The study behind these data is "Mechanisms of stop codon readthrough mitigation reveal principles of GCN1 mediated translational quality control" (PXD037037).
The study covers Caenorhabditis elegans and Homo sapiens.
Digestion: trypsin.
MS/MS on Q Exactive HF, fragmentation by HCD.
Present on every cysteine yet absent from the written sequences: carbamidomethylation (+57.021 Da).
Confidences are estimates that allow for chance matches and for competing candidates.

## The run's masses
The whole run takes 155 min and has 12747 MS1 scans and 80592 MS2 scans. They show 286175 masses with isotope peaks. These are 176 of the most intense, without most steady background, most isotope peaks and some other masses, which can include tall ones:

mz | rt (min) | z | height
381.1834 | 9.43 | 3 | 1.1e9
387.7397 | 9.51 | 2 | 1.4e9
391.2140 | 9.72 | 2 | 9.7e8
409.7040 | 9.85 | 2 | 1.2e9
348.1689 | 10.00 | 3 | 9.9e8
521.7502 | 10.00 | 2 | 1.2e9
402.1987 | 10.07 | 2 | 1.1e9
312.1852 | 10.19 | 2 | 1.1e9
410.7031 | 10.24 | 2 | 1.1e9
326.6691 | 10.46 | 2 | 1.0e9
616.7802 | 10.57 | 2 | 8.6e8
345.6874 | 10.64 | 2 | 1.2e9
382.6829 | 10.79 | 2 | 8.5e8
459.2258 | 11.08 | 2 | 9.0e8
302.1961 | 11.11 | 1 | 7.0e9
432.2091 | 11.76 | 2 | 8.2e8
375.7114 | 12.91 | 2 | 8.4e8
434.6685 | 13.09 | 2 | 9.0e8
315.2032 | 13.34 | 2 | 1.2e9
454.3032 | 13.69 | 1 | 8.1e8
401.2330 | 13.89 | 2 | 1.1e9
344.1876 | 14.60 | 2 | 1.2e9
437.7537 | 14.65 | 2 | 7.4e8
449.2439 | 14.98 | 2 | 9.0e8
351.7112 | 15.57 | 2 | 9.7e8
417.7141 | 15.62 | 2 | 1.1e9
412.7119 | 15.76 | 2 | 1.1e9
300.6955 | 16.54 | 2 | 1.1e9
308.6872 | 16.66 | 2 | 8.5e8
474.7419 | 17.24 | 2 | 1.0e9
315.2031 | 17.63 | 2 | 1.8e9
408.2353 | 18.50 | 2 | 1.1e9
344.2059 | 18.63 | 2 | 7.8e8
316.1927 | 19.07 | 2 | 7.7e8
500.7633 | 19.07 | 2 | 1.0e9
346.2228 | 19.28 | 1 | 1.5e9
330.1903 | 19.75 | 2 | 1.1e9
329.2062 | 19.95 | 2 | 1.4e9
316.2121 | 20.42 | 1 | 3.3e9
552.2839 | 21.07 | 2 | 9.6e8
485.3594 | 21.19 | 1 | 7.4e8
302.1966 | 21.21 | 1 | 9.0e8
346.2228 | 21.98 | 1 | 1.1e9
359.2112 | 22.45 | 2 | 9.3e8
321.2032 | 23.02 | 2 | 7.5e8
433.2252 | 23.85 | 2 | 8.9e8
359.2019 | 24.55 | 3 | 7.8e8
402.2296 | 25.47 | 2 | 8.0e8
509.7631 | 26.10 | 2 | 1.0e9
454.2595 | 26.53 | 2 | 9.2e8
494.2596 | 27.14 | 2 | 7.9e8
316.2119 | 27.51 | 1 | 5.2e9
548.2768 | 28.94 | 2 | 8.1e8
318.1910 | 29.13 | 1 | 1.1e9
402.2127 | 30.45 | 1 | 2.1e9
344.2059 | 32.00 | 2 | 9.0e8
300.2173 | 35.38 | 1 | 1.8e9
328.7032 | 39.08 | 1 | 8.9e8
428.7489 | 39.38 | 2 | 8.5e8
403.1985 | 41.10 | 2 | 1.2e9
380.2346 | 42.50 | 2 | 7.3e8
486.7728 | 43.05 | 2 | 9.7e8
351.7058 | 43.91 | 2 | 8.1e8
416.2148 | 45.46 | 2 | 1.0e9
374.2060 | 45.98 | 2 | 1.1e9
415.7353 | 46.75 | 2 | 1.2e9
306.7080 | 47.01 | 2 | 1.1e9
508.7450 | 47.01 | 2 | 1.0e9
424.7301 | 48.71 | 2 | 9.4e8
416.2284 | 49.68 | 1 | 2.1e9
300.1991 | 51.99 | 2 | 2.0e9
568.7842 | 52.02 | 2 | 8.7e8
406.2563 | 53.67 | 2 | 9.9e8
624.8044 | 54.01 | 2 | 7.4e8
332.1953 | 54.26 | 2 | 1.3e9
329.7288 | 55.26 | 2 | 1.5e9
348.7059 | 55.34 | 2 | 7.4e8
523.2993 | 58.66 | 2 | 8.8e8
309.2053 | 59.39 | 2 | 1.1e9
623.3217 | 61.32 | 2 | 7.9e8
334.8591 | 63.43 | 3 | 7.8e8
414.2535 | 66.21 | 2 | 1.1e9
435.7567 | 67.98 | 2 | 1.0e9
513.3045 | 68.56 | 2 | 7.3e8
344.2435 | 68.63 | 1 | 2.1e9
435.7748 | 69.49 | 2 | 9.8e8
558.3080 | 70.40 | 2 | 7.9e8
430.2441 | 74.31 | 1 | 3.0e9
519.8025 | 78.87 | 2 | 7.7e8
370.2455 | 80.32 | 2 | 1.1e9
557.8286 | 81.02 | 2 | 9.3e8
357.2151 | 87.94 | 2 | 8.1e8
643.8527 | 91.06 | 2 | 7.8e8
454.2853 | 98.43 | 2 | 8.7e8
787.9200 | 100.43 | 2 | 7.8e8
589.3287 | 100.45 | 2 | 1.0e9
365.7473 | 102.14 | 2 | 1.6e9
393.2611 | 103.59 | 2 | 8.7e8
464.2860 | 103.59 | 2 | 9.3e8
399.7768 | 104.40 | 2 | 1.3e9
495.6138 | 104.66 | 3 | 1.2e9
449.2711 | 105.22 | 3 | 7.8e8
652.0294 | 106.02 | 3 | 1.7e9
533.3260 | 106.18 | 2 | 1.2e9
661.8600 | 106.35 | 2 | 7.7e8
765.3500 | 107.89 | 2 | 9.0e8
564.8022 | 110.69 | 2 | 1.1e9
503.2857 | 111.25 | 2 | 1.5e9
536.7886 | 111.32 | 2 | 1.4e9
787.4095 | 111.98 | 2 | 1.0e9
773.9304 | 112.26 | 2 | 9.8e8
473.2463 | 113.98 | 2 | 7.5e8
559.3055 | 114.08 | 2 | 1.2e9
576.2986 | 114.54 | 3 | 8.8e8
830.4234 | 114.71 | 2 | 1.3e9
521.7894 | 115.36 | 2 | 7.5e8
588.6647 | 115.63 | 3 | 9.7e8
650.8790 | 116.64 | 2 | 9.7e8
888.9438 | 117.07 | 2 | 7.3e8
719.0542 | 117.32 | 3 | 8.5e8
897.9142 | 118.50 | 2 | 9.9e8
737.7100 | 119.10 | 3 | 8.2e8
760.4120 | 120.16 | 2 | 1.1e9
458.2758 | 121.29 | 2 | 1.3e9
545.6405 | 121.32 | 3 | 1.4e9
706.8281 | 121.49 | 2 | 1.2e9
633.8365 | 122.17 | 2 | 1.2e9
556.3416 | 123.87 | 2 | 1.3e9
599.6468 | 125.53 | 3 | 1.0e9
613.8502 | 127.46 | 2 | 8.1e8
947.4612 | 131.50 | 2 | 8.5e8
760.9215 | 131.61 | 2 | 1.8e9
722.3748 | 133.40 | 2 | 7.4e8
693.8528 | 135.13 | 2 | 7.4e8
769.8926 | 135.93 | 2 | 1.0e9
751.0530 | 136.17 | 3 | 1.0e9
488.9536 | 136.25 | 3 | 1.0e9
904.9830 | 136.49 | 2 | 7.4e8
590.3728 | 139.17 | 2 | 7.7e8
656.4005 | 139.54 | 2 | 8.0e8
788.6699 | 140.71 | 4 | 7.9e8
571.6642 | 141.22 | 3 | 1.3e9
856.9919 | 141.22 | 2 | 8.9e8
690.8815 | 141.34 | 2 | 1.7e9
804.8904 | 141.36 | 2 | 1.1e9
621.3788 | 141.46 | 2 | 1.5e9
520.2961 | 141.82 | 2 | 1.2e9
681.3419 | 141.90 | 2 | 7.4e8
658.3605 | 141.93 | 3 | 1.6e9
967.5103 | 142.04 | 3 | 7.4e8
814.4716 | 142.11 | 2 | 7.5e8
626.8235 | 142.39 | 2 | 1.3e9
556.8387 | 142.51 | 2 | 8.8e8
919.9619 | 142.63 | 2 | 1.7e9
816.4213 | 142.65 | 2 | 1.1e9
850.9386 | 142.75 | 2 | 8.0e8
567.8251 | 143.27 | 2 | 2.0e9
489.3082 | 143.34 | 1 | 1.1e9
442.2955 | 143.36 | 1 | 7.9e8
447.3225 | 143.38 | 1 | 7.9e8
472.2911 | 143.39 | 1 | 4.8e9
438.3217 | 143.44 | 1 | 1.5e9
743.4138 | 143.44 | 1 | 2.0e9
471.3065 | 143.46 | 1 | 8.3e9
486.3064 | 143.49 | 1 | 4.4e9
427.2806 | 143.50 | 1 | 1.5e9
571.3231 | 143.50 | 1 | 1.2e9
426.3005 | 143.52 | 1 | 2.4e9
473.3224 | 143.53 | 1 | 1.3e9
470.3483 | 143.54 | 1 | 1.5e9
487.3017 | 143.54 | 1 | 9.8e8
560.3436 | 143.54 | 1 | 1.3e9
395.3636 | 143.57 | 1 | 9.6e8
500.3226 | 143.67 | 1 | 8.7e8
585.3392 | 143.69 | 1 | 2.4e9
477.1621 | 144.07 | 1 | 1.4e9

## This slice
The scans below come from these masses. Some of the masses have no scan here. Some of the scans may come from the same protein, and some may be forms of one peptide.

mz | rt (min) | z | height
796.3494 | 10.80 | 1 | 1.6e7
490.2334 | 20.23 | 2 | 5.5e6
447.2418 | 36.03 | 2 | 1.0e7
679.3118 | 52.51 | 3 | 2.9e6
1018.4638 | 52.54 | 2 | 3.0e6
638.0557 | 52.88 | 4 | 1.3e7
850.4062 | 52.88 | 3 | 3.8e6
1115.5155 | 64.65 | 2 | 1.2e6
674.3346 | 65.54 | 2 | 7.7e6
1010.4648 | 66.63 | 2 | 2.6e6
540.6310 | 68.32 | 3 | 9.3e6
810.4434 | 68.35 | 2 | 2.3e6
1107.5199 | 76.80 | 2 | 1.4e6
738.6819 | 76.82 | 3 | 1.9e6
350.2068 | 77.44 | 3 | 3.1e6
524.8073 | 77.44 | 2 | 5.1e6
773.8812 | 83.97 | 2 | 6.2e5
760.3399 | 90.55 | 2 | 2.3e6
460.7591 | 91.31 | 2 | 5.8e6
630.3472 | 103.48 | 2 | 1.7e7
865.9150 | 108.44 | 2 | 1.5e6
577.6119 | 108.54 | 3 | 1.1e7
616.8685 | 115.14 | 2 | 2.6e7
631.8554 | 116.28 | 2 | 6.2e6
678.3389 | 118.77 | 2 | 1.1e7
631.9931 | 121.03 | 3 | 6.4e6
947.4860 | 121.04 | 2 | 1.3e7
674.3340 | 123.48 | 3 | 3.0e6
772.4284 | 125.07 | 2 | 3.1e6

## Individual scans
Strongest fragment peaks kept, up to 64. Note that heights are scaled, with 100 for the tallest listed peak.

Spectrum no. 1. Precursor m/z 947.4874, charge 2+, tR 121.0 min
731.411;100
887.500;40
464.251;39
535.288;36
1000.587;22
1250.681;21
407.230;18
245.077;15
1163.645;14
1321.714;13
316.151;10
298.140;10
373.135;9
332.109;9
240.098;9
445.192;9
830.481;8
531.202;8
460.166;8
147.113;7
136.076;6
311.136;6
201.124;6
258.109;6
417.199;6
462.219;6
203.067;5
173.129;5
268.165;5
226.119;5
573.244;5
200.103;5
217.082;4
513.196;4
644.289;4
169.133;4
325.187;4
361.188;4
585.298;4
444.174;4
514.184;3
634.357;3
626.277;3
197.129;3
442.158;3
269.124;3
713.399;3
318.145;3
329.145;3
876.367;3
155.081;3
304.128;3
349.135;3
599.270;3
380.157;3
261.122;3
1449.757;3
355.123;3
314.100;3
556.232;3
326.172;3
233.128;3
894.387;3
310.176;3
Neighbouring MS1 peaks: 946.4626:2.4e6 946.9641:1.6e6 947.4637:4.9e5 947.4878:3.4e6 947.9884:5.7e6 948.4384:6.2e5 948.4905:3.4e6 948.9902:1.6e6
Explained peaks: 147.113: y1 +K; 310.176: y2 +Y; 407.230: y3 +P; 464.251: y4 +G; 535.288: y5 +A; 634.357: y6 +V; 731.411: y7 +P; 830.481: y8 +V; 887.500: y9 +G; 1000.587: y10 +L; 1163.645: y11 +Y; 1250.681: y12 +S; 1321.714: y13 +A; 201.124: b2 +LS; 316.151: b3 +D; 445.192: b4 +E; 644.289: b6 +QA; 894.387: b8 +SY; 298.140: b3-H2O; 556.232: b5-NH3; 626.277: b6-H2O; 876.367: b8-H2O; 173.129: a2; 417.199: a4; 155.081: int GP; 169.133: int VP-CO; 197.129: int VP; 200.103: int QA; 203.067: int SD; 217.082: int DE-CO; 226.119: int AGP; 233.128: int PY-CO; 240.098: int EQ-H2O; 245.077: int DE; 258.109: int EQ; 261.122: int PY; 268.165: int PVA; 311.136: int EQA-H2O; 314.100: int SDE-H2O; 318.145: int GPY; 325.187: int PVAG; 329.145: int EQA; 332.109: int SDE; 355.123: int DEQ-H2O; 373.135: int DEQ; 444.174: int DEQA; 460.166: int SDEQ; 136.076: imm Y
Top candidate: LSDEQASYLGVPVAGPYK
Confidence: very high, 99%
Other contenders: none
Source protein: Adenosylhomocysteinase (ahcy-1, P27604)

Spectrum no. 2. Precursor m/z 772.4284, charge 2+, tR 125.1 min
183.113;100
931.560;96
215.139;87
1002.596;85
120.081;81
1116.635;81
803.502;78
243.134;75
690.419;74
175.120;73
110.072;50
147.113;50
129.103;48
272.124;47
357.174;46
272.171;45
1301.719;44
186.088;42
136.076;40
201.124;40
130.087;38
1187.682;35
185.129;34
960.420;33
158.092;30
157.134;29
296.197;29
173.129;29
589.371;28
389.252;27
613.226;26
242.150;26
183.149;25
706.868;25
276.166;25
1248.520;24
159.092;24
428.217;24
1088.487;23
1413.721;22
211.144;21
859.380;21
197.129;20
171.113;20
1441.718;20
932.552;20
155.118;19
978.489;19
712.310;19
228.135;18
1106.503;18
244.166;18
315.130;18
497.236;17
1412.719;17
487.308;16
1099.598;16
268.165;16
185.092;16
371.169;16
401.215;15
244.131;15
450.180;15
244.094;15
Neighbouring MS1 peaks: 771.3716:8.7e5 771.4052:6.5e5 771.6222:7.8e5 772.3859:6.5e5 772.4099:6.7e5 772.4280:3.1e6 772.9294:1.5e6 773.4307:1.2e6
Explained peaks: 175.120: y1 +R; 276.166: y2 +T; 389.252: y3 +L; 589.371: y5 +SL; 690.419: y6 +T; 803.502: y7 +L; 931.560: y8 +Q; 1002.596: y9 +A; 1116.635: y10 +N; 1187.682: y11 +A; 1301.719: y12 +N; 243.134: b2 +LE; 357.174: b3 +N; 428.217: b4 +A; 158.092: y1-NH3; 1099.598: y10-NH3; 1413.721: y13-NH3; 706.868: y13-H2O++; 215.139: a2; 173.129: int SL-CO; 183.113: int SL-H2O; 186.088: int NA; 201.124: int SL; 242.150: int QL; 244.094: int EN; 315.130: int ENA; 371.169: int NANA
Top candidate: LENANAQLTSLLTR
Confidence: very high, 99%
Other contenders: none
Source protein: Structural maintenance of chromosomes protein 3 (smc-3, B2FDA8)

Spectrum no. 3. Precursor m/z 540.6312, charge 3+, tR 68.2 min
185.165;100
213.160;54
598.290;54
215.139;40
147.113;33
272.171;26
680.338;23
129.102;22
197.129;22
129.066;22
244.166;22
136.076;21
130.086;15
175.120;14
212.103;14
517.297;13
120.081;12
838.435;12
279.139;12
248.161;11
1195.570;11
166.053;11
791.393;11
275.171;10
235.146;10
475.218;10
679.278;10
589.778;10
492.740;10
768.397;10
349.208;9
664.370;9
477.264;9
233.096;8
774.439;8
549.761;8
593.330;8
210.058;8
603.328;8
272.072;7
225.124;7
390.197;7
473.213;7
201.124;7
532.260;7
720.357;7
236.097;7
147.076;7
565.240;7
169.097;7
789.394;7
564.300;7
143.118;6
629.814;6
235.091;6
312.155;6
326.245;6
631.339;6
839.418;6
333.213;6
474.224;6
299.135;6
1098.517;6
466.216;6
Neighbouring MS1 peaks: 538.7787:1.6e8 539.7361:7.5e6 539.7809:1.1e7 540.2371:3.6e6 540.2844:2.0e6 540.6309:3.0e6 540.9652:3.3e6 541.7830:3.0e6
Explained peaks: 147.113: y1 +K; 248.161: y2 +T; 349.208: y3 +T; 517.297: y5 +PA; 631.339: y6 +N; 768.397: y7 +H; 492.740: y9++ +SE; 1098.517: y10 +N; 549.761: y10++; 1195.570: y11 +P; 598.290: y11++; 213.160: b2 +LV; 326.245: b3 +L; 129.102: y1-H2O; 130.086: y1-NH3; 589.778: y11-NH3++; 185.165: a2; 169.097: int PA; 197.129: int VP; 212.103: int PN; 299.135: int PNS; 565.240: int PNSEH; 679.278: int PNSEHN
Top candidate: LVLVPNSEHNPATTK
Confidence: very high, 99%
Other contenders: none
Source protein: Mitochondrial import inner membrane translocase subunit Tim29 (CELE_R04F11.5, Q8WQD7)

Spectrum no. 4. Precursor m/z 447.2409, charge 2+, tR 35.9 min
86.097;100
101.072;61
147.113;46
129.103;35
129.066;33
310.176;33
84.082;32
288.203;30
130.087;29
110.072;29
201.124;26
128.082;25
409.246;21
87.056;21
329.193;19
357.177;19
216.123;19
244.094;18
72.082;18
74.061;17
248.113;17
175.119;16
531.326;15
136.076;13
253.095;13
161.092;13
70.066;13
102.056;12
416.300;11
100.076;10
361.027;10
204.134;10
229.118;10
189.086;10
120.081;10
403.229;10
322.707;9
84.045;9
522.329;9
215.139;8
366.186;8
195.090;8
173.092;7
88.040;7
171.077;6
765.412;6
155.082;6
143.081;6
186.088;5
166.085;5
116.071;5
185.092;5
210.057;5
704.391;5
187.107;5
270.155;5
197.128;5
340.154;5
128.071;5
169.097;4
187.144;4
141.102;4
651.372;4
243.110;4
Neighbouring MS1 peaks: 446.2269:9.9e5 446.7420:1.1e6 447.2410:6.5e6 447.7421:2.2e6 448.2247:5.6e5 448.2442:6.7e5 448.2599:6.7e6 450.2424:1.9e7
Explained peaks: 147.113: y1 +K; 310.176: y2 +Y; 409.246: y3 +V; 522.329: y4 +I; 651.372: y5 +E; 765.412: y6 +N; 129.066: b2 +GA; 243.110: b3 +N; 129.103: y1-H2O; 130.087: y1-NH3; 101.072: a2; 357.177: int NEI; 72.082: imm V; 84.045: imm E-H2O; 84.082: imm K-NH3; 86.097: imm L/I; 87.056: imm N; 102.056: imm E; 136.076: imm Y
Top candidate: GANEIVYK
Confidence: very high, 99%
Other contenders: none
Source protein: Mitochondrial glutamate carrier 1 (slc-25a18.1, Q93540)

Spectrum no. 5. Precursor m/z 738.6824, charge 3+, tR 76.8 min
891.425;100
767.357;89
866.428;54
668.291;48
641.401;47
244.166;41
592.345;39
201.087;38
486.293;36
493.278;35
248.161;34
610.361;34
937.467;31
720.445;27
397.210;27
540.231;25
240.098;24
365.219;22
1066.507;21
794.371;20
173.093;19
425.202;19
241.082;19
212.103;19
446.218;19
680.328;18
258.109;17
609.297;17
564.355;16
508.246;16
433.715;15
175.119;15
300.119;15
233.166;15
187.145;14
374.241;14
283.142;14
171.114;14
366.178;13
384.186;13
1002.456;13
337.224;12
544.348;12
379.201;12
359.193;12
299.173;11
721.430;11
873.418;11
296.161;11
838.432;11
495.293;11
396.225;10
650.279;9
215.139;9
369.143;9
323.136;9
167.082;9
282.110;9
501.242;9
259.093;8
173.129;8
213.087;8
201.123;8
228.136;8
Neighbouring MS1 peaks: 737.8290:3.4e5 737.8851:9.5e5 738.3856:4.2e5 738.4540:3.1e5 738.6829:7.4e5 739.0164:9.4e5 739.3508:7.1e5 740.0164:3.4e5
Explained peaks: 248.161: y2 +TK; 508.246: y4 +ME; 609.297: y5 +T; 680.328: y6 +A; 794.371: y7 +N; 891.425: y8 +P; 446.218: y8++; 296.161: b3 +PPT; 425.202: b4 +E; 540.231: b5 +D; 668.291: b6 +Q; 767.357: b7 +V; 866.428: b8 +V; 937.467: b9 +A; 1066.507: b10 +E; 359.193: y3-H2O; 873.418: y8-H2O; 1002.456: y9-NH3; 501.242: y9-H2O++; 650.279: b6-H2O; 397.210: a4; 838.432: a8; 171.114: int VA; 173.093: int AT; 201.087: int AE; 212.103: int PN; 228.136: int QV; 240.098: int EQ-H2O; 241.082: int EE-H2O; 258.109: int EQ; 259.093: int EE; 283.142: int PNA; 384.186: int PNAT
Top candidate: PPTEDQVVAEEQPNATMETK
Confidence: very high, 99%
Other contenders: none
Source protein: a variant or close relative of Protein unc-87 (unc-87, P37806)

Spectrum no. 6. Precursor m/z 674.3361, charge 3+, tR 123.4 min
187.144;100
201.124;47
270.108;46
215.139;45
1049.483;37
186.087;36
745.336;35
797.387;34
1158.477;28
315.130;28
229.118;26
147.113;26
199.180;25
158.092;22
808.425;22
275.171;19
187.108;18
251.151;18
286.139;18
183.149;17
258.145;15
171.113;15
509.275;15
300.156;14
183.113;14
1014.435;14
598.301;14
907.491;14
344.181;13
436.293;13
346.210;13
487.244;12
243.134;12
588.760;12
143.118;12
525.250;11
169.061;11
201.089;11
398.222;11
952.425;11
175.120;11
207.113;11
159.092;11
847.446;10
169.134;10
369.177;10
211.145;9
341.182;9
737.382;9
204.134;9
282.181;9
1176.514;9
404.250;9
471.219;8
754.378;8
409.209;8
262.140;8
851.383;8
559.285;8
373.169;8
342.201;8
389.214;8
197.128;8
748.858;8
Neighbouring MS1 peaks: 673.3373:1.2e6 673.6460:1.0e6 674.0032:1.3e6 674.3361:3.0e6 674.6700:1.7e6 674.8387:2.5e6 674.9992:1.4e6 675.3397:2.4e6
Explained peaks: 147.113: y1 +K; 275.171: y2 +Q; 346.210: y3 +A; 509.275: y4 +Y; 737.382: y6 +EV; 808.425: y7 +A; 907.491: y8 +V; 251.151: b2 +LH; 398.222: b3 +F; 598.301: b5 +AE; 745.336: b6 +M[Oxidation]; 373.169: b6++; 1014.435: b9 +PGD; 258.145: y2-NH3; 270.108: int PGD; 300.156: int VAE; 369.177: int PGDV
Top candidate: LHFAEM[Oxidation]PGDVVAEVYAQK picked at isotope +1
Confidence: very high, 99%
Other contenders: none
Source protein: Cytokinesis defective protein 7 (cyk-7, P34325)

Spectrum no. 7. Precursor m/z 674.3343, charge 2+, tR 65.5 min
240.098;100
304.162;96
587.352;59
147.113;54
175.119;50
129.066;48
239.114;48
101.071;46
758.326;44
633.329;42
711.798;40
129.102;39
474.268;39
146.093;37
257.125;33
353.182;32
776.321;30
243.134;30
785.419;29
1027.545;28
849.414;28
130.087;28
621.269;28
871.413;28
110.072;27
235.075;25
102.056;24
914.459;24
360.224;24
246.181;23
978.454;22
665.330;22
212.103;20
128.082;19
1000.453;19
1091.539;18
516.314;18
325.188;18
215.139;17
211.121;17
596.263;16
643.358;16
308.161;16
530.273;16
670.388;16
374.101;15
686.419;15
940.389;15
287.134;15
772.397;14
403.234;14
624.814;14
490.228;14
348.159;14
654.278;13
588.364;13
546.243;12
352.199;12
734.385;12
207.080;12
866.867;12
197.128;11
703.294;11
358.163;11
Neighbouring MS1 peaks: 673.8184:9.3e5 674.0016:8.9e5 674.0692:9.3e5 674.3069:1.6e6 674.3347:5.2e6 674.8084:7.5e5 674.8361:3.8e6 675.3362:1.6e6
Explained peaks: 147.113: y1 +K; 246.181: y2 +V; 360.224: y3 +N; 474.268: y4 +N; 587.352: y5 +L; 734.385: y6 +M[Oxidation]; 849.414: y7 +D; 978.454: y8 +E; 1091.539: y9 +L; 257.125: b2 +QQ; 129.102: y1-H2O; 130.087: y1-NH3; 670.388: y6-CH4SO; 785.419: y7-CH4SO; 914.459: y8-CH4SO; 1027.545: y9-CH4SO; 239.114: b2-H2O; 240.098: b2-NH3; 352.199: b3-H2O; 353.182: b3-NH3; 596.263: b5-H2O; 101.071: a1; 665.330: precursor-H2O++; 358.163: int LED; 102.056: imm E
Top candidate: QQLEDM[Oxidation]LNNVK
Confidence: very high, 99%
Other contenders: none
Source protein: Probable rRNA-processing protein EBP2 homolog (C18A3.3, Q09958)
Probably co-isolated: M[Oxidation]SLELHMADER/2 at m/z 674.31, with 175.119: y1; 235.075: b2; 304.162: y2; 348.159: b3; 490.228: y4; 621.269: y5; 758.326: y6; 871.413: y7; 1000.453: y8

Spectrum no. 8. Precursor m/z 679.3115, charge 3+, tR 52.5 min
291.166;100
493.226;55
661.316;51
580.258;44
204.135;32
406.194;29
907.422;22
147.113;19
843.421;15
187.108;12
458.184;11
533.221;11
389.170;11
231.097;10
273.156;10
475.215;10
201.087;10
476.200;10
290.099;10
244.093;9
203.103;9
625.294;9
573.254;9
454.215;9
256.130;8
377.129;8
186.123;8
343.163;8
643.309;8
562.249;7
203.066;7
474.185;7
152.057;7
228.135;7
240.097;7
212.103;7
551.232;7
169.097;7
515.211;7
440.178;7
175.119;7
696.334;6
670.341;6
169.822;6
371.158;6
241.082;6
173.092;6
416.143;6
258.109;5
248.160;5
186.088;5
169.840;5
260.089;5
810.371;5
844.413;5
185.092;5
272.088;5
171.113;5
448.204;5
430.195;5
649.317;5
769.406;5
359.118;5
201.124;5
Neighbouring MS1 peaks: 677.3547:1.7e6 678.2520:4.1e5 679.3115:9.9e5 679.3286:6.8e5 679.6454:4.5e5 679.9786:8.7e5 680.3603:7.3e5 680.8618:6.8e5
Explained peaks: 147.113: y1 +K; 248.160: y2 +T; 625.294: y5 +TM[Oxidation]E; 696.334: y6 +A; 810.371: y7 +N; 907.422: y8 +P; 454.215: y8++; 231.097: b2 +TE; 474.185: b4 +DQ; 573.254: b5 +V; 843.421: y8-CH4SO; 203.103: a2
Top candidate: TEDQVVAEEQPNATM[Oxidation]ETK
Confidence: high, 90%
Other contenders: none
Source protein: a variant or close relative of Protein unc-87 (unc-87, P37806)

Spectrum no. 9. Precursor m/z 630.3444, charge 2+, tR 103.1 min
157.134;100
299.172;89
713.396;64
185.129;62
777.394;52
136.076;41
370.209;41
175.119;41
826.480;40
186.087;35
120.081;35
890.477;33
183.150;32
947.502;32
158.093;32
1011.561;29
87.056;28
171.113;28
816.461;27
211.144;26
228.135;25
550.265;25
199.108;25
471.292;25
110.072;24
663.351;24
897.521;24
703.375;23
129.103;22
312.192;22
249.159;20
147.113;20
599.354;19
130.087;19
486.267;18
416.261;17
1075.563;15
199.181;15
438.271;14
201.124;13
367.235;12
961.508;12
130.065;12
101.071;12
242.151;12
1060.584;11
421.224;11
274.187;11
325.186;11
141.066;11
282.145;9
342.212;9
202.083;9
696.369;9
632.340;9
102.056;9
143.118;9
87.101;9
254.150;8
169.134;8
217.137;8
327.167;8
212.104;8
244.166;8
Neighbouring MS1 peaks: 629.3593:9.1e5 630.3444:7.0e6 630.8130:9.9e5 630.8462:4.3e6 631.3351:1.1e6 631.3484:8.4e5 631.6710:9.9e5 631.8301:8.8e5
Explained peaks: 175.119: y1 +R; 274.187: y2 +V; 421.224: y3 +M[Oxidation]; 550.265: y4 +E; 663.351: y5 +L; 777.394: y6 +N; 890.477: y7 +L; 961.508: y8 +A; 1075.563: y9 +N; 185.129: b2 +AL; 299.172: b3 +N; 370.209: b4 +A; 158.093: y1-NH3; 486.267: y4-CH4SO; 599.354: y5-CH4SO; 713.396: y6-CH4SO; 826.480: y7-CH4SO; 897.521: y8-CH4SO; 1011.561: y9-CH4SO; 282.145: b3-NH3; 157.134: a2; 342.212: a4; 87.056: imm N; 102.056: imm E
Top candidate: ALNALNLEM[Oxidation]VR
Confidence: very high, 99%
Other contenders: none
Source protein: 3-hydroxyisobutyryl-CoA hydrolase, mitochondrial (hach-1, Q19278)
Probably co-isolated: TPIMLATDVAAR/2 at m/z 629.85, with 199.108: b2; 312.192: b3; 416.261: y4; 632.340: y6; 703.375: y7; 816.461: y8; 947.502: y9; 1060.584: y10

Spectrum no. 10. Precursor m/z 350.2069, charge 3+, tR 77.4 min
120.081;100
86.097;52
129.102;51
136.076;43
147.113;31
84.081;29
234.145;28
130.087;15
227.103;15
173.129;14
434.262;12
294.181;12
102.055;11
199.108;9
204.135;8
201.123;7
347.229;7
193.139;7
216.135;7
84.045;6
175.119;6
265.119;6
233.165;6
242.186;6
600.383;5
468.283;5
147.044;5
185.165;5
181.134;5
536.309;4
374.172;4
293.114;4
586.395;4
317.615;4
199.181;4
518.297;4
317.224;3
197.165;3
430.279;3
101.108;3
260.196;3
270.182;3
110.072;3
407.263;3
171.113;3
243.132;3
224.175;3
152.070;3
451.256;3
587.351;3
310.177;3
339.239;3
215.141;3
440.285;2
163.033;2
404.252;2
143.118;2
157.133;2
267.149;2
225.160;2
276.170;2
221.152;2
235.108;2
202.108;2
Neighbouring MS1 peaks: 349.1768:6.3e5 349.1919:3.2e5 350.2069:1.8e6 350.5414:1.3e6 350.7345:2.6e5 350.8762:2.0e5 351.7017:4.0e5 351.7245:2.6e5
Explained peaks: 147.113: y1 +K; 234.145: y2 +S; 347.229: y3 +L; 434.262: y4 +S; 242.186: b2 +KI; 339.239: b3 +P; 468.283: b4 +E; 129.102: y1-H2O; 130.087: y1-NH3; 216.135: y2-H2O; 224.175: b2-H2O; 225.160: b2-NH3; 451.256: b4-NH3; 101.108: a1; 440.285: a4; 173.129: int SL-CO; 199.108: int PE-CO; 201.123: int SL; 227.103: int PE; 235.108: int FS; 374.172: int PEF; 84.045: imm E-H2O; 84.081: imm K-NH3; 86.097: imm L/I; 102.055: imm E; 120.081: imm F
Top candidate: KIPEFSLSK
Confidence: very high, 99%
Other contenders: none
Source protein: 3-hydroxyisobutyryl-CoA hydrolase, mitochondrial (hach-1, Q19278)

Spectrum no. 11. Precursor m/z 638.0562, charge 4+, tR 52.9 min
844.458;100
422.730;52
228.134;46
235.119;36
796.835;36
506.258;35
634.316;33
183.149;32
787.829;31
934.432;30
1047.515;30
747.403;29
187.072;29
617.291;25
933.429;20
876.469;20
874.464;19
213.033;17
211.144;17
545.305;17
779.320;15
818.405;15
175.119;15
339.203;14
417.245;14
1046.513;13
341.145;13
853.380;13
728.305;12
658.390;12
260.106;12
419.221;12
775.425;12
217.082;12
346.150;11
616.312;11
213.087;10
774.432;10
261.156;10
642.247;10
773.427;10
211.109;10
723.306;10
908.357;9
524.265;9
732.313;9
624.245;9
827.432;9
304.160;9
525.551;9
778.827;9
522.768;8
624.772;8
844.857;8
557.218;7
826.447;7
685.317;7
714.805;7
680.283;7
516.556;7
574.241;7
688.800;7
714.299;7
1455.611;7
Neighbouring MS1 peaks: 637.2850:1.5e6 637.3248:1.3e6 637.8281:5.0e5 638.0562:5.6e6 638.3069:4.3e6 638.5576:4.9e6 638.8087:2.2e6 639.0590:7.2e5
Explained peaks: 261.156: y2 +NK; 419.221: y4 +GT; 506.258: y5 +S; 634.316: y6 +Q; 747.403: y7 +L; 844.458: y8 +P; 422.730: y8++; 235.119: b2 +HP; 642.247: b5 +EYD; 779.320: b6 +H; 908.357: b7 +E; 346.150: b8+++ +K; 624.772: b10++ +PD; 688.800: b11++ +Q; 732.313: b12++ +S; 796.835: b13++ +E; 853.380: b14++ +I; 616.312: y6-H2O; 617.291: y6-NH3; 826.447: y8-H2O; 827.432: y8-NH3; 624.245: b5-H2O; 680.283: b11-NH3++; 723.306: b12-H2O++; 787.829: b13-H2O++; 844.857: b14-NH3++; 183.149: int IP-CO; 211.144: int IP; 213.087: int PD; 217.082: int SE; 339.203: int PLQ; 341.145: int PDQ; 557.218: int PDQSE
Top candidate: HPEYDHEKPDQSEIPLQSGTNK
Confidence: very high, 99%
Other contenders: none
Source protein: Protein unc-87 (unc-87, P37806)

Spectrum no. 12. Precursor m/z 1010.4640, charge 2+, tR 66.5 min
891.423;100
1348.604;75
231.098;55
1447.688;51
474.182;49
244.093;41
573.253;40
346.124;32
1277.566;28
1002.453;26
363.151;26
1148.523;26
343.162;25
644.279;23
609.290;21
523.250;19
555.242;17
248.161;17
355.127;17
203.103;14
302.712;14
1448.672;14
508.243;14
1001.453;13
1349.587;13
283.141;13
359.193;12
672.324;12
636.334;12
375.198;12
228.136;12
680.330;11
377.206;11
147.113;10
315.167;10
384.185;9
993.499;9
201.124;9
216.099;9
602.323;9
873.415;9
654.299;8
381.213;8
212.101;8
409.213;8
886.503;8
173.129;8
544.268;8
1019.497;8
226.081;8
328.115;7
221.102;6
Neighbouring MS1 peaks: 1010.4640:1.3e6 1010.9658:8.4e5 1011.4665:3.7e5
Against scan 8, this peptide measures about 16.00 Da lighter. The peaks in common include scan 8's b2, b4, b5, y1 and y2. Moved by the same mass: that scan's y5 to 609.290, y6 to 680.330, y8 to 891.423.
Explained peaks: 147.113: y1 +K; 248.161: y2 +T; 377.206: y3 +E; 508.243: y4 +M; 609.290: y5 +T; 680.330: y6 +A; 891.423: y8 +PN; 1019.497: y9 +Q; 1148.523: y10 +E; 1277.566: y11 +E; 1348.604: y12 +A; 1447.688: y13 +V; 231.098: b2 +TE; 346.124: b3 +D; 474.182: b4 +Q; 573.253: b5 +V; 672.324: b6 +V; 1001.453: b9 +AEE; 359.193: y3-H2O; 873.415: y8-H2O; 1002.453: y9-NH3; 328.115: b3-H2O; 555.242: b5-H2O; 654.299: b6-H2O; 203.103: a2; 212.101: int PN; 216.099: int DQ-CO; 228.136: int QV; 244.093: int DQ; 283.141: int PNA; 343.162: int DQV
Top candidate: TEDQVVAEEQPNATMETK
Confidence: very high, 99%
Other contenders: none
Source protein: a variant or close relative of Protein unc-87 (unc-87, P37806)

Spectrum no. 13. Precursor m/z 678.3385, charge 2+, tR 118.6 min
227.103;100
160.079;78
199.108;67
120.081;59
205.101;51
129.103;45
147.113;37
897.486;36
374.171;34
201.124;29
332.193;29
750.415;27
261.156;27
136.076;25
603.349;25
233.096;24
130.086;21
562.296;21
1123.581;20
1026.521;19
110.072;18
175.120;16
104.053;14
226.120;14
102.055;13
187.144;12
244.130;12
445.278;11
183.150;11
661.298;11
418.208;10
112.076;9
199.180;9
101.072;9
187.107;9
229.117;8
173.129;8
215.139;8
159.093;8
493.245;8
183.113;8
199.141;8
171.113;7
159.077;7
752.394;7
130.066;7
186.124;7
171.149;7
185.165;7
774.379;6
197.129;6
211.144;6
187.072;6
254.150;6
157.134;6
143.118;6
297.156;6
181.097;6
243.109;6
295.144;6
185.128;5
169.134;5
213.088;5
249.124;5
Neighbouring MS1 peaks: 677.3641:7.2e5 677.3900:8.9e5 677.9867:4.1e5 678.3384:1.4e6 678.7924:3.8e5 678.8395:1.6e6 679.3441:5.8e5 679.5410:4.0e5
Explained peaks: 147.113: y1 +K; 261.156: y2 +N; 332.193: y3 +A; 445.278: y4 +I; 603.349: y6 +GT; 750.415: y7 +F; 897.486: y8 +F; 1026.521: y9 +E; 1123.581: y10 +P; 562.296: y10++; 233.096: b2 +MT; 129.103: y1-H2O; 130.086: y1-NH3; 244.130: y2-NH3; 205.101: a2; 374.171: int PEF; 102.055: imm E; 104.053: imm M; 120.081: imm F
Top candidate: MTPEFFGTIANK
Confidence: very high, 99%
Other contenders: none
Source protein: Long chain fatty acid elongase 1 (elo-1, G5EEE5)

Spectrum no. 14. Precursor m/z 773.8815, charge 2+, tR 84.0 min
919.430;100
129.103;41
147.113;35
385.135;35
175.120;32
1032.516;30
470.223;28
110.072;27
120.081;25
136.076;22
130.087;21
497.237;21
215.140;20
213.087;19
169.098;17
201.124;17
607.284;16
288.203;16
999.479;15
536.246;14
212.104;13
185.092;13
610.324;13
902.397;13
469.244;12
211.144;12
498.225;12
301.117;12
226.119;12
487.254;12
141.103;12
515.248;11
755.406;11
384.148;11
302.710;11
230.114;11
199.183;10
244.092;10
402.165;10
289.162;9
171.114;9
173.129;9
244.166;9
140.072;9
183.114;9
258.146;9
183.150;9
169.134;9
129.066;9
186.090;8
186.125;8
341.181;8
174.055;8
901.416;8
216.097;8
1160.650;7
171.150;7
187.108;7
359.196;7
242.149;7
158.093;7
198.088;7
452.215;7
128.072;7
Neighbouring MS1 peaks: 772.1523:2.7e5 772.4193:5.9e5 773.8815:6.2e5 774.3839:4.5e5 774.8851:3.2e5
Explained peaks: 147.113: y1 +K; 536.246: y4 +GW[Dioxidation]N; 607.284: y5 +A; 919.430: y8 +PSQ; 1032.516: y9 +I; 230.114: b2 +QT; 402.165: b4 +DG; 515.248: b5 +I; 129.103: y1-H2O; 130.087: y1-NH3; 901.416: y8-H2O; 902.397: y8-NH3; 212.104: b2-H2O; 213.087: b2-NH3; 384.148: b4-H2O; 385.135: b4-NH3; 497.237: b5-H2O; 498.225: b5-NH3; 610.324: b6-H2O; 487.254: a5; 129.066: int AG; 171.114: int GI; 183.150: int IP-CO; 185.092: int PS; 198.088: int SQ-H2O; 211.144: int IP; 216.097: int SQ
Top candidate: QTDGIIPSQAGW[Dioxidation]NK
Confidence: high, 85%
Other contenders: other [very low, 15%]
Source protein: Protein unc-87 (unc-87, P37806)

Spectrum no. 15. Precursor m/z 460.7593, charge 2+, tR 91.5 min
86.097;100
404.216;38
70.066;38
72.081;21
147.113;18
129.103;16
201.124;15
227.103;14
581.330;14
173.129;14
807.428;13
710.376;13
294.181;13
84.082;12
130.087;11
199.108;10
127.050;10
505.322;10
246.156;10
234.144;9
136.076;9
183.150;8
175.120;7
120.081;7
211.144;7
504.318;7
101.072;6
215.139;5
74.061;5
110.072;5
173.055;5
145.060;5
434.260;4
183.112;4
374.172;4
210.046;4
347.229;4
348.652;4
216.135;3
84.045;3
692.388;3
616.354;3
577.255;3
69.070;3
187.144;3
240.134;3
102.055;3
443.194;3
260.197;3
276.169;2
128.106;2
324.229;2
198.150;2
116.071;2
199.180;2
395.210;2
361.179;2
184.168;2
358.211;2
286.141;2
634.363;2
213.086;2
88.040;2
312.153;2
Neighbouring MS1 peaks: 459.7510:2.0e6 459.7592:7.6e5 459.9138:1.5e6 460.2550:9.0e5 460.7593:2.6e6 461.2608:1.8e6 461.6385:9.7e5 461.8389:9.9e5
Against scan 10, this peptide measures about 128.09 Da lighter. Recurring here: scan 10's y1, y2, y3 and y4. Shifted by that mass: that scan's b3 to 211.144 (b2 here).
Explained peaks: 147.113: y1 +K; 234.144: y2 +S; 347.229: y3 +L; 434.260: y4 +S; 581.330: y5 +F; 710.376: y6 +E; 807.428: y7 +P; 404.216: y7++; 211.144: b2 +IP; 129.103: y1-H2O; 130.087: y1-NH3; 216.135: y2-H2O; 395.210: y7-H2O++; 183.150: a2; 173.129: int SL-CO; 183.112: int SL-H2O; 199.108: int PE-CO; 201.124: int SL; 227.103: int PE; 374.172: int PEF; 70.066: imm P; 84.045: imm E-H2O; 84.082: imm K-NH3; 86.097: imm L/I; 102.055: imm E; 120.081: imm F
Top candidate: IPEFSLSK
Confidence: very high, 99%
Other contenders: none
Source protein: 3-hydroxyisobutyryl-CoA hydrolase, mitochondrial (hach-1, Q19278)

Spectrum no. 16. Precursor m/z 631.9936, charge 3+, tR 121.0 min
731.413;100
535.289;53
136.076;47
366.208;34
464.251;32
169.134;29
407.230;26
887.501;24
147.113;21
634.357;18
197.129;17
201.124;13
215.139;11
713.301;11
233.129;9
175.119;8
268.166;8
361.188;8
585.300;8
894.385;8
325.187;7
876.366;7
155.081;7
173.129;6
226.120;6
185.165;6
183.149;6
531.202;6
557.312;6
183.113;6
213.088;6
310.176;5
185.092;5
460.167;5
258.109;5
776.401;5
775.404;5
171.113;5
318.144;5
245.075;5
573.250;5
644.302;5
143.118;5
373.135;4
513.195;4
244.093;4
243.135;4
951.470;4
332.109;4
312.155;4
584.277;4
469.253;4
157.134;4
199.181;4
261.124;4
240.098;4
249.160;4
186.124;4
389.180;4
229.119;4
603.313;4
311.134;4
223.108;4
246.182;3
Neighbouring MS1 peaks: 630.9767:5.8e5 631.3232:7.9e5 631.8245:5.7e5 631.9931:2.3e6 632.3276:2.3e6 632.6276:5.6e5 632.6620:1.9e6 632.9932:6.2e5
Same neutral mass as scan 1, at another charge and at about the same time. Shared peaks include that scan's y1, y2, y3, y4, y5, y6, y7 and y9.
Explained peaks: 147.113: y1 +K; 310.176: y2 +Y; 407.230: y3 +P; 464.251: y4 +G; 535.289: y5 +A; 634.357: y6 +V; 731.413: y7 +P; 366.208: y7++; 887.501: y9 +GV; 201.124: b2 +LS; 573.250: b5 +DEQ; 894.385: b8 +ASY; 183.113: b2-H2O; 876.366: b8-H2O; 173.129: a2; 143.118: int LG-CO; 155.081: int GP; 169.134: int VP-CO; 171.113: int LG; 197.129: int VP; 226.120: int AGP; 233.129: int PY-CO; 240.098: int EQ-H2O; 245.075: int DE; 258.109: int EQ; 261.124: int PY; 268.166: int PVA; 318.144: int GPY; 325.187: int PVAG; 332.109: int SDE; 373.135: int DEQ; 389.180: int AGPY; 460.167: int SDEQ; 585.300: int PVAGPY; 136.076: imm Y
Top candidate: LSDEQASYLGVPVAGPYK
Confidence: very high, 99%
Other contenders: none
Source protein: Adenosylhomocysteinase (ahcy-1, P27604)

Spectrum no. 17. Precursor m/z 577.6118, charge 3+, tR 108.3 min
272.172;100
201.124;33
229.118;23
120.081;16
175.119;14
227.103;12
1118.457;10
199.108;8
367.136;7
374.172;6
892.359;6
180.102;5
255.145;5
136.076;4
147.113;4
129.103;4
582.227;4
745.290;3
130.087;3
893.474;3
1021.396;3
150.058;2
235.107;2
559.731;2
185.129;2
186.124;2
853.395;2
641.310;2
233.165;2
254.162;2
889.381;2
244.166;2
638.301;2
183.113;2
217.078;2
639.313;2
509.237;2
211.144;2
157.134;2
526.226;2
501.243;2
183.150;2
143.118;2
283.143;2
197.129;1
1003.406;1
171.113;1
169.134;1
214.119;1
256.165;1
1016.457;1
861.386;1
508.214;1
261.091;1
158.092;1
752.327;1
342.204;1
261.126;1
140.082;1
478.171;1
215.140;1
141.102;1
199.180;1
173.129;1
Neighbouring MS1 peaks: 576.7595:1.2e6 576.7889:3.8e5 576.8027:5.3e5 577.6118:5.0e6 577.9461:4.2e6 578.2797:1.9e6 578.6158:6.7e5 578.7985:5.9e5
Explained peaks: 175.119: y1 +R; 272.172: y2 +P; 501.243: y5 +GGD; 638.301: y6 +H; 853.395: y8 +SQ; 1016.457: y9 +Y; 229.118: b2 +DL; 342.204: b3 +I; 158.092: y1-NH3; 254.162: y2-H2O; 255.145: y2-NH3; 201.124: a2; 183.150: int IP-CO; 199.108: int PE-CO; 211.144: int IP; 227.103: int PE; 367.136: int HGGD; 374.172: int PEF; 752.327: int PEFYSQ; 120.081: imm F; 136.076: imm Y
Top candidate: DLIPEFYSQHGGDPR
Confidence: very high, 99%
Other contenders: none
Source protein: RRM domain-containing protein (hrpu-2, G4SPY0)

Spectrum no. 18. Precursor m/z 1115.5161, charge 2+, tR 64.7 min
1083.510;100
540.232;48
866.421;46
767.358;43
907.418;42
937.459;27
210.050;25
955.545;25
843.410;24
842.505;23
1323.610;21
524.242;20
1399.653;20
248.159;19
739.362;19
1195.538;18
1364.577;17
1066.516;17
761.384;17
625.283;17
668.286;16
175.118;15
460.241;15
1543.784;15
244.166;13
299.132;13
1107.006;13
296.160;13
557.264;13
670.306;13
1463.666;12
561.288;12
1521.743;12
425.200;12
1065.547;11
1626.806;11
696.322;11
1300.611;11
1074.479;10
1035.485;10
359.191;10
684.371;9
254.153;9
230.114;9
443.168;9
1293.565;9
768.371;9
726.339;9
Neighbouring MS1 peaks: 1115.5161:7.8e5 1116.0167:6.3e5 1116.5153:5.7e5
Compared with scan 5, the neutral mass is about 15.99 Da heavier. Recurring here: scan 5's b4, b5, b6, b7, b8, b9, b10 and y2. Moved by the same mass: that scan's y4 to 524.242, y5 to 625.283, y6 to 696.322, y8 to 907.418.
Explained peaks: 248.159: y2 +TK; 524.242: y4 +M[Oxidation]E; 625.283: y5 +T; 696.322: y6 +A; 907.418: y8 +PN; 1035.485: y9 +Q; 1293.565: y11 +EE; 1364.577: y12 +A; 1463.666: y13 +V; 296.160: b3 +PPT; 425.200: b4 +E; 540.232: b5 +D; 668.286: b6 +Q; 767.358: b7 +V; 866.421: b8 +V; 937.459: b9 +A; 1066.516: b10 +E; 1195.538: b11 +E; 1323.610: b12 +Q; 359.191: y3-H2O; 460.241: y4-CH4SO; 561.288: y5-CH4SO; 739.362: a7; 1083.510: precursor-CH4SO++; 1107.006: precursor-NH3++; 670.306: int PTEDQV
Top candidate: PPTEDQVVAEEQPNATM[Oxidation]ETK
Confidence: very high, 99%
Other contenders: none
Source protein: a variant or close relative of Protein unc-87 (unc-87, P37806)

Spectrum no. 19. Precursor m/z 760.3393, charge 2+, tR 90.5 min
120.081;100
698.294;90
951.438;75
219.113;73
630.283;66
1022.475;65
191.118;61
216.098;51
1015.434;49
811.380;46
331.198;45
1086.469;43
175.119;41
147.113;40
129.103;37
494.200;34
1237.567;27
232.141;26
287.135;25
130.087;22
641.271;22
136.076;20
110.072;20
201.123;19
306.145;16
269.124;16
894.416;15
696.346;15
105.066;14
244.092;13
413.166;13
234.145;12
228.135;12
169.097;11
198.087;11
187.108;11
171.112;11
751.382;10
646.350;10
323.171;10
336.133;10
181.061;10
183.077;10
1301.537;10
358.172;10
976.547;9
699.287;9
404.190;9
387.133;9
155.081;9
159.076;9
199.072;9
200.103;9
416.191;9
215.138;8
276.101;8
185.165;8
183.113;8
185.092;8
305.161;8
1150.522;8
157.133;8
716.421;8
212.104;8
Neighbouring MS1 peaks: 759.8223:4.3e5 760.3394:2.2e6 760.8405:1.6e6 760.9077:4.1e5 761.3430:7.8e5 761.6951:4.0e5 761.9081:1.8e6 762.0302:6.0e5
Explained peaks: none made
Top candidate: unknown

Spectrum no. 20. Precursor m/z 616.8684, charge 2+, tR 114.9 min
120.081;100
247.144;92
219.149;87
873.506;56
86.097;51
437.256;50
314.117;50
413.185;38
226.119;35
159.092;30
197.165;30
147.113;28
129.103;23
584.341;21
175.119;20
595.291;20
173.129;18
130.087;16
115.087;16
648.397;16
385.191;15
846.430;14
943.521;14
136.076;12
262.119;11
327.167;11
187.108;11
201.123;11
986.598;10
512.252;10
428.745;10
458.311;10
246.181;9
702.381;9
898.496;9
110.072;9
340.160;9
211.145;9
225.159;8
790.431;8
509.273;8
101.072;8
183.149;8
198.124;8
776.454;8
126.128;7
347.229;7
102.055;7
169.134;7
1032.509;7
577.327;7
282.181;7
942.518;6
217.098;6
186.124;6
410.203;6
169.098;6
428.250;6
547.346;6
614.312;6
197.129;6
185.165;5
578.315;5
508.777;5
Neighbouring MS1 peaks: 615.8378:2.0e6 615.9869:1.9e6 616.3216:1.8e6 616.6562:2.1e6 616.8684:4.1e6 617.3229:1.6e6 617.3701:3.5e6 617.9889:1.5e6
Explained peaks: 147.113: y1 +K; 347.229: y3 +SL; 547.346: y5 +TV; 648.397: y6 +T; 776.454: y7 +Q; 873.506: y8 +P; 437.256: y8++; 986.598: y9 +L; 247.144: b2 +VF; 129.103: y1-H2O; 130.087: y1-NH3; 428.250: y8-H2O++; 428.745: y8-NH3++; 219.149: a2; 169.098: int VS-H2O; 173.129: int TV-CO; 183.149: int LP-CO; 187.108: int VS; 198.124: int PQ-CO; 201.123: int TV; 211.145: int LP; 226.119: int PQ; 327.167: int PQT; 614.312: int PQTTVS; 86.097: imm L/I; 101.072: imm Q; 120.081: imm F
Top candidate: VFLPQTTVSLK
Confidence: very high, 99%
Other contenders: none
Source protein: RRM domain-containing protein (hrpu-2, G4SPY0)

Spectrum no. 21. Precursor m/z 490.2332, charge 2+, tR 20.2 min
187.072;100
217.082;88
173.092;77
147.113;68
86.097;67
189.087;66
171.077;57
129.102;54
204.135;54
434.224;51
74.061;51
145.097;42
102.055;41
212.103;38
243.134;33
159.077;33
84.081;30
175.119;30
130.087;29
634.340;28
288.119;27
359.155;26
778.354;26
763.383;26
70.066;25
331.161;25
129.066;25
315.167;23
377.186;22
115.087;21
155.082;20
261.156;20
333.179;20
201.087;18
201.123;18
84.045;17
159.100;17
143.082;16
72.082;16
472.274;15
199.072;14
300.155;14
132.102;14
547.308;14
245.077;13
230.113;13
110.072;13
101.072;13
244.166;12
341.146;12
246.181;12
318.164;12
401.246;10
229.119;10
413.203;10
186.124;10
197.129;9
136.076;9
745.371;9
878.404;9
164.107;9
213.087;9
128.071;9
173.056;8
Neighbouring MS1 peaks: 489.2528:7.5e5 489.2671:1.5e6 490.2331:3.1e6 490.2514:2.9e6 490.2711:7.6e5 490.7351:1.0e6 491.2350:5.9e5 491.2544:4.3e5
Explained peaks: 147.113: y1 +K; 204.135: y2 +G; 333.179: y3 +E; 434.224: y4 +T; 547.308: y5 +I; 634.340: y6 +S; 763.383: y7 +E; 878.404: y8 +D; 217.082: b2 +TD; 129.102: y1-H2O; 130.087: y1-NH3; 186.124: y2-H2O; 315.167: y3-H2O; 745.371: y7-H2O; 199.072: b2-H2O; 74.061: a1; 189.087: a2; 288.119: int TEG; 84.045: imm E-H2O; 84.081: imm K-NH3; 86.097: imm L/I; 102.055: imm E
Top candidate: TDESITEGK
Confidence: very high, 99%
Other contenders: none
Source protein: RRM domain-containing protein (rbm-28, O62325)

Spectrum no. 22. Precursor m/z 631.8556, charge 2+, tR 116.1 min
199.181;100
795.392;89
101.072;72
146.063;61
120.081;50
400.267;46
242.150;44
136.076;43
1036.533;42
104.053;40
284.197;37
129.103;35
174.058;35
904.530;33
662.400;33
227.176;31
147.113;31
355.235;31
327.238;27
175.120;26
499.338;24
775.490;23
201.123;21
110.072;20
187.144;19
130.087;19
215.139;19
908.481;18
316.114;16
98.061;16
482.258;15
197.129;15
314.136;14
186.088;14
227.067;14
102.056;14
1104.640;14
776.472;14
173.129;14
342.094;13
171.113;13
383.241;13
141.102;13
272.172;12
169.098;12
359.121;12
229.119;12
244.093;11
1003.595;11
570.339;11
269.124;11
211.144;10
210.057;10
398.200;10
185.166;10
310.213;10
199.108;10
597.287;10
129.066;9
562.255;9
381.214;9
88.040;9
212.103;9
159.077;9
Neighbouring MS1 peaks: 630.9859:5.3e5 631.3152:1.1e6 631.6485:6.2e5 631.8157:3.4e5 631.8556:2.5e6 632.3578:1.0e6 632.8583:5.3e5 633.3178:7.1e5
Explained peaks: 147.113: y1 +K; 381.214: y3 +FS; 482.258: y4 +T; 597.287: y5 +D; 795.392: y7 +PT; 398.200: y7++; 908.481: y8 +L; 1036.533: y10 +GA; 227.176: b2 +LL; 284.197: b3 +G; 355.235: b4 +A; 129.103: y1-H2O; 130.087: y1-NH3; 199.181: a2; 327.238: a4; 242.150: int LGA; 314.136: int PTD; 562.255: int PTDTF; 88.040: imm D; 120.081: imm F
Top candidate: LLGALPTDTFSK
Confidence: very high, 99%
Other contenders: none
Source protein: Structural maintenance of chromosomes protein 3 (smc-3, B2FDA8)

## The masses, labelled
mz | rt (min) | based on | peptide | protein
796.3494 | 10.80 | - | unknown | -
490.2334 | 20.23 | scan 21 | TDESITEGK | rbm-28
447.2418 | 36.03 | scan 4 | GANEIVYK | slc-25a18.1
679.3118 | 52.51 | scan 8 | TEDQVVAEEQPNATM[Oxidation]ETK | a variant or close relative of unc-87
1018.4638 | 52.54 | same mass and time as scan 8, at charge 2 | TEDQVVAEEQPNATM[Oxidation]ETK | a variant or close relative of unc-87
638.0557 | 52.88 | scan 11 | HPEYDHEKPDQSEIPLQSGTNK | unc-87
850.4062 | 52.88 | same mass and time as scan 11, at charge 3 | HPEYDHEKPDQSEIPLQSGTNK | unc-87
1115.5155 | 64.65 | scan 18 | PPTEDQVVAEEQPNATM[Oxidation]ETK | a variant or close relative of unc-87
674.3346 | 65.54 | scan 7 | QQLEDM[Oxidation]LNNVK | C18A3.3
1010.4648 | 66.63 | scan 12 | TEDQVVAEEQPNATMETK | a variant or close relative of unc-87
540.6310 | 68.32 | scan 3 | LVLVPNSEHNPATTK | Mitochondrial import inner membrane translocase subunit Tim29 (Q8WQD7)
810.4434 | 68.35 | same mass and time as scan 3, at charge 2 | LVLVPNSEHNPATTK | Mitochondrial import inner membrane translocase subunit Tim29 (Q8WQD7)
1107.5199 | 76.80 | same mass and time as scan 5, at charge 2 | PPTEDQVVAEEQPNATMETK | a variant or close relative of unc-87
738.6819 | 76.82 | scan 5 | PPTEDQVVAEEQPNATMETK | a variant or close relative of unc-87
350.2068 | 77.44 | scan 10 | KIPEFSLSK | hach-1
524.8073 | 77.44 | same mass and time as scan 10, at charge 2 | KIPEFSLSK | hach-1
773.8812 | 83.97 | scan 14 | QTDGIIPSQAGW[Dioxidation]NK | unc-87
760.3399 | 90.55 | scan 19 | unknown | -
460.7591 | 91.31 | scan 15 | IPEFSLSK | hach-1
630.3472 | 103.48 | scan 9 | ALNALNLEM[Oxidation]VR | hach-1
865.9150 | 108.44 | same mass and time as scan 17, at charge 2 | DLIPEFYSQHGGDPR | hrpu-2
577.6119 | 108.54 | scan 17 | DLIPEFYSQHGGDPR | hrpu-2
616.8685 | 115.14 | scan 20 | VFLPQTTVSLK | hrpu-2
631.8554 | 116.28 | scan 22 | LLGALPTDTFSK | smc-3
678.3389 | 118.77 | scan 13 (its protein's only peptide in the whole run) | MTPEFFGTIANK | elo-1 (rests on one peptide)
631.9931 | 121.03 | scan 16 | LSDEQASYLGVPVAGPYK | ahcy-1
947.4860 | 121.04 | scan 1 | LSDEQASYLGVPVAGPYK | ahcy-1
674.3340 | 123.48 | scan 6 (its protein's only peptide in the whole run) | LHFAEM[Oxidation]PGDVVAEVYAQK picked at isotope +1 | cyk-7 (rests on one peptide)
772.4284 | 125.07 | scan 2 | LENANAQLTSLLTR | smc-3

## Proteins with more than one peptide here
- Scans 2 and 22: 2 peptides of Structural maintenance of chromosomes protein 3 (smc-3, B2FDA8). These scans cover residues 863-876 and 1005-1016 of its 1261 residues.
- Scans 5, 8, 11, 12, 14 and 18: 4 peptides of Protein unc-87 (unc-87, P37806) or of its close relatives.
- Scans 9, 10 and 15: 3 peptides of 3-hydroxyisobutyryl-CoA hydrolase, mitochondrial (hach-1, Q19278). These scans cover residues 54-64 and 254-262 of its 386 residues.
- Scans 17 and 20: 2 peptides of RRM domain-containing protein (hrpu-2, G4SPY0). These scans cover residues 35-49 and 342-352 of its 678 residues.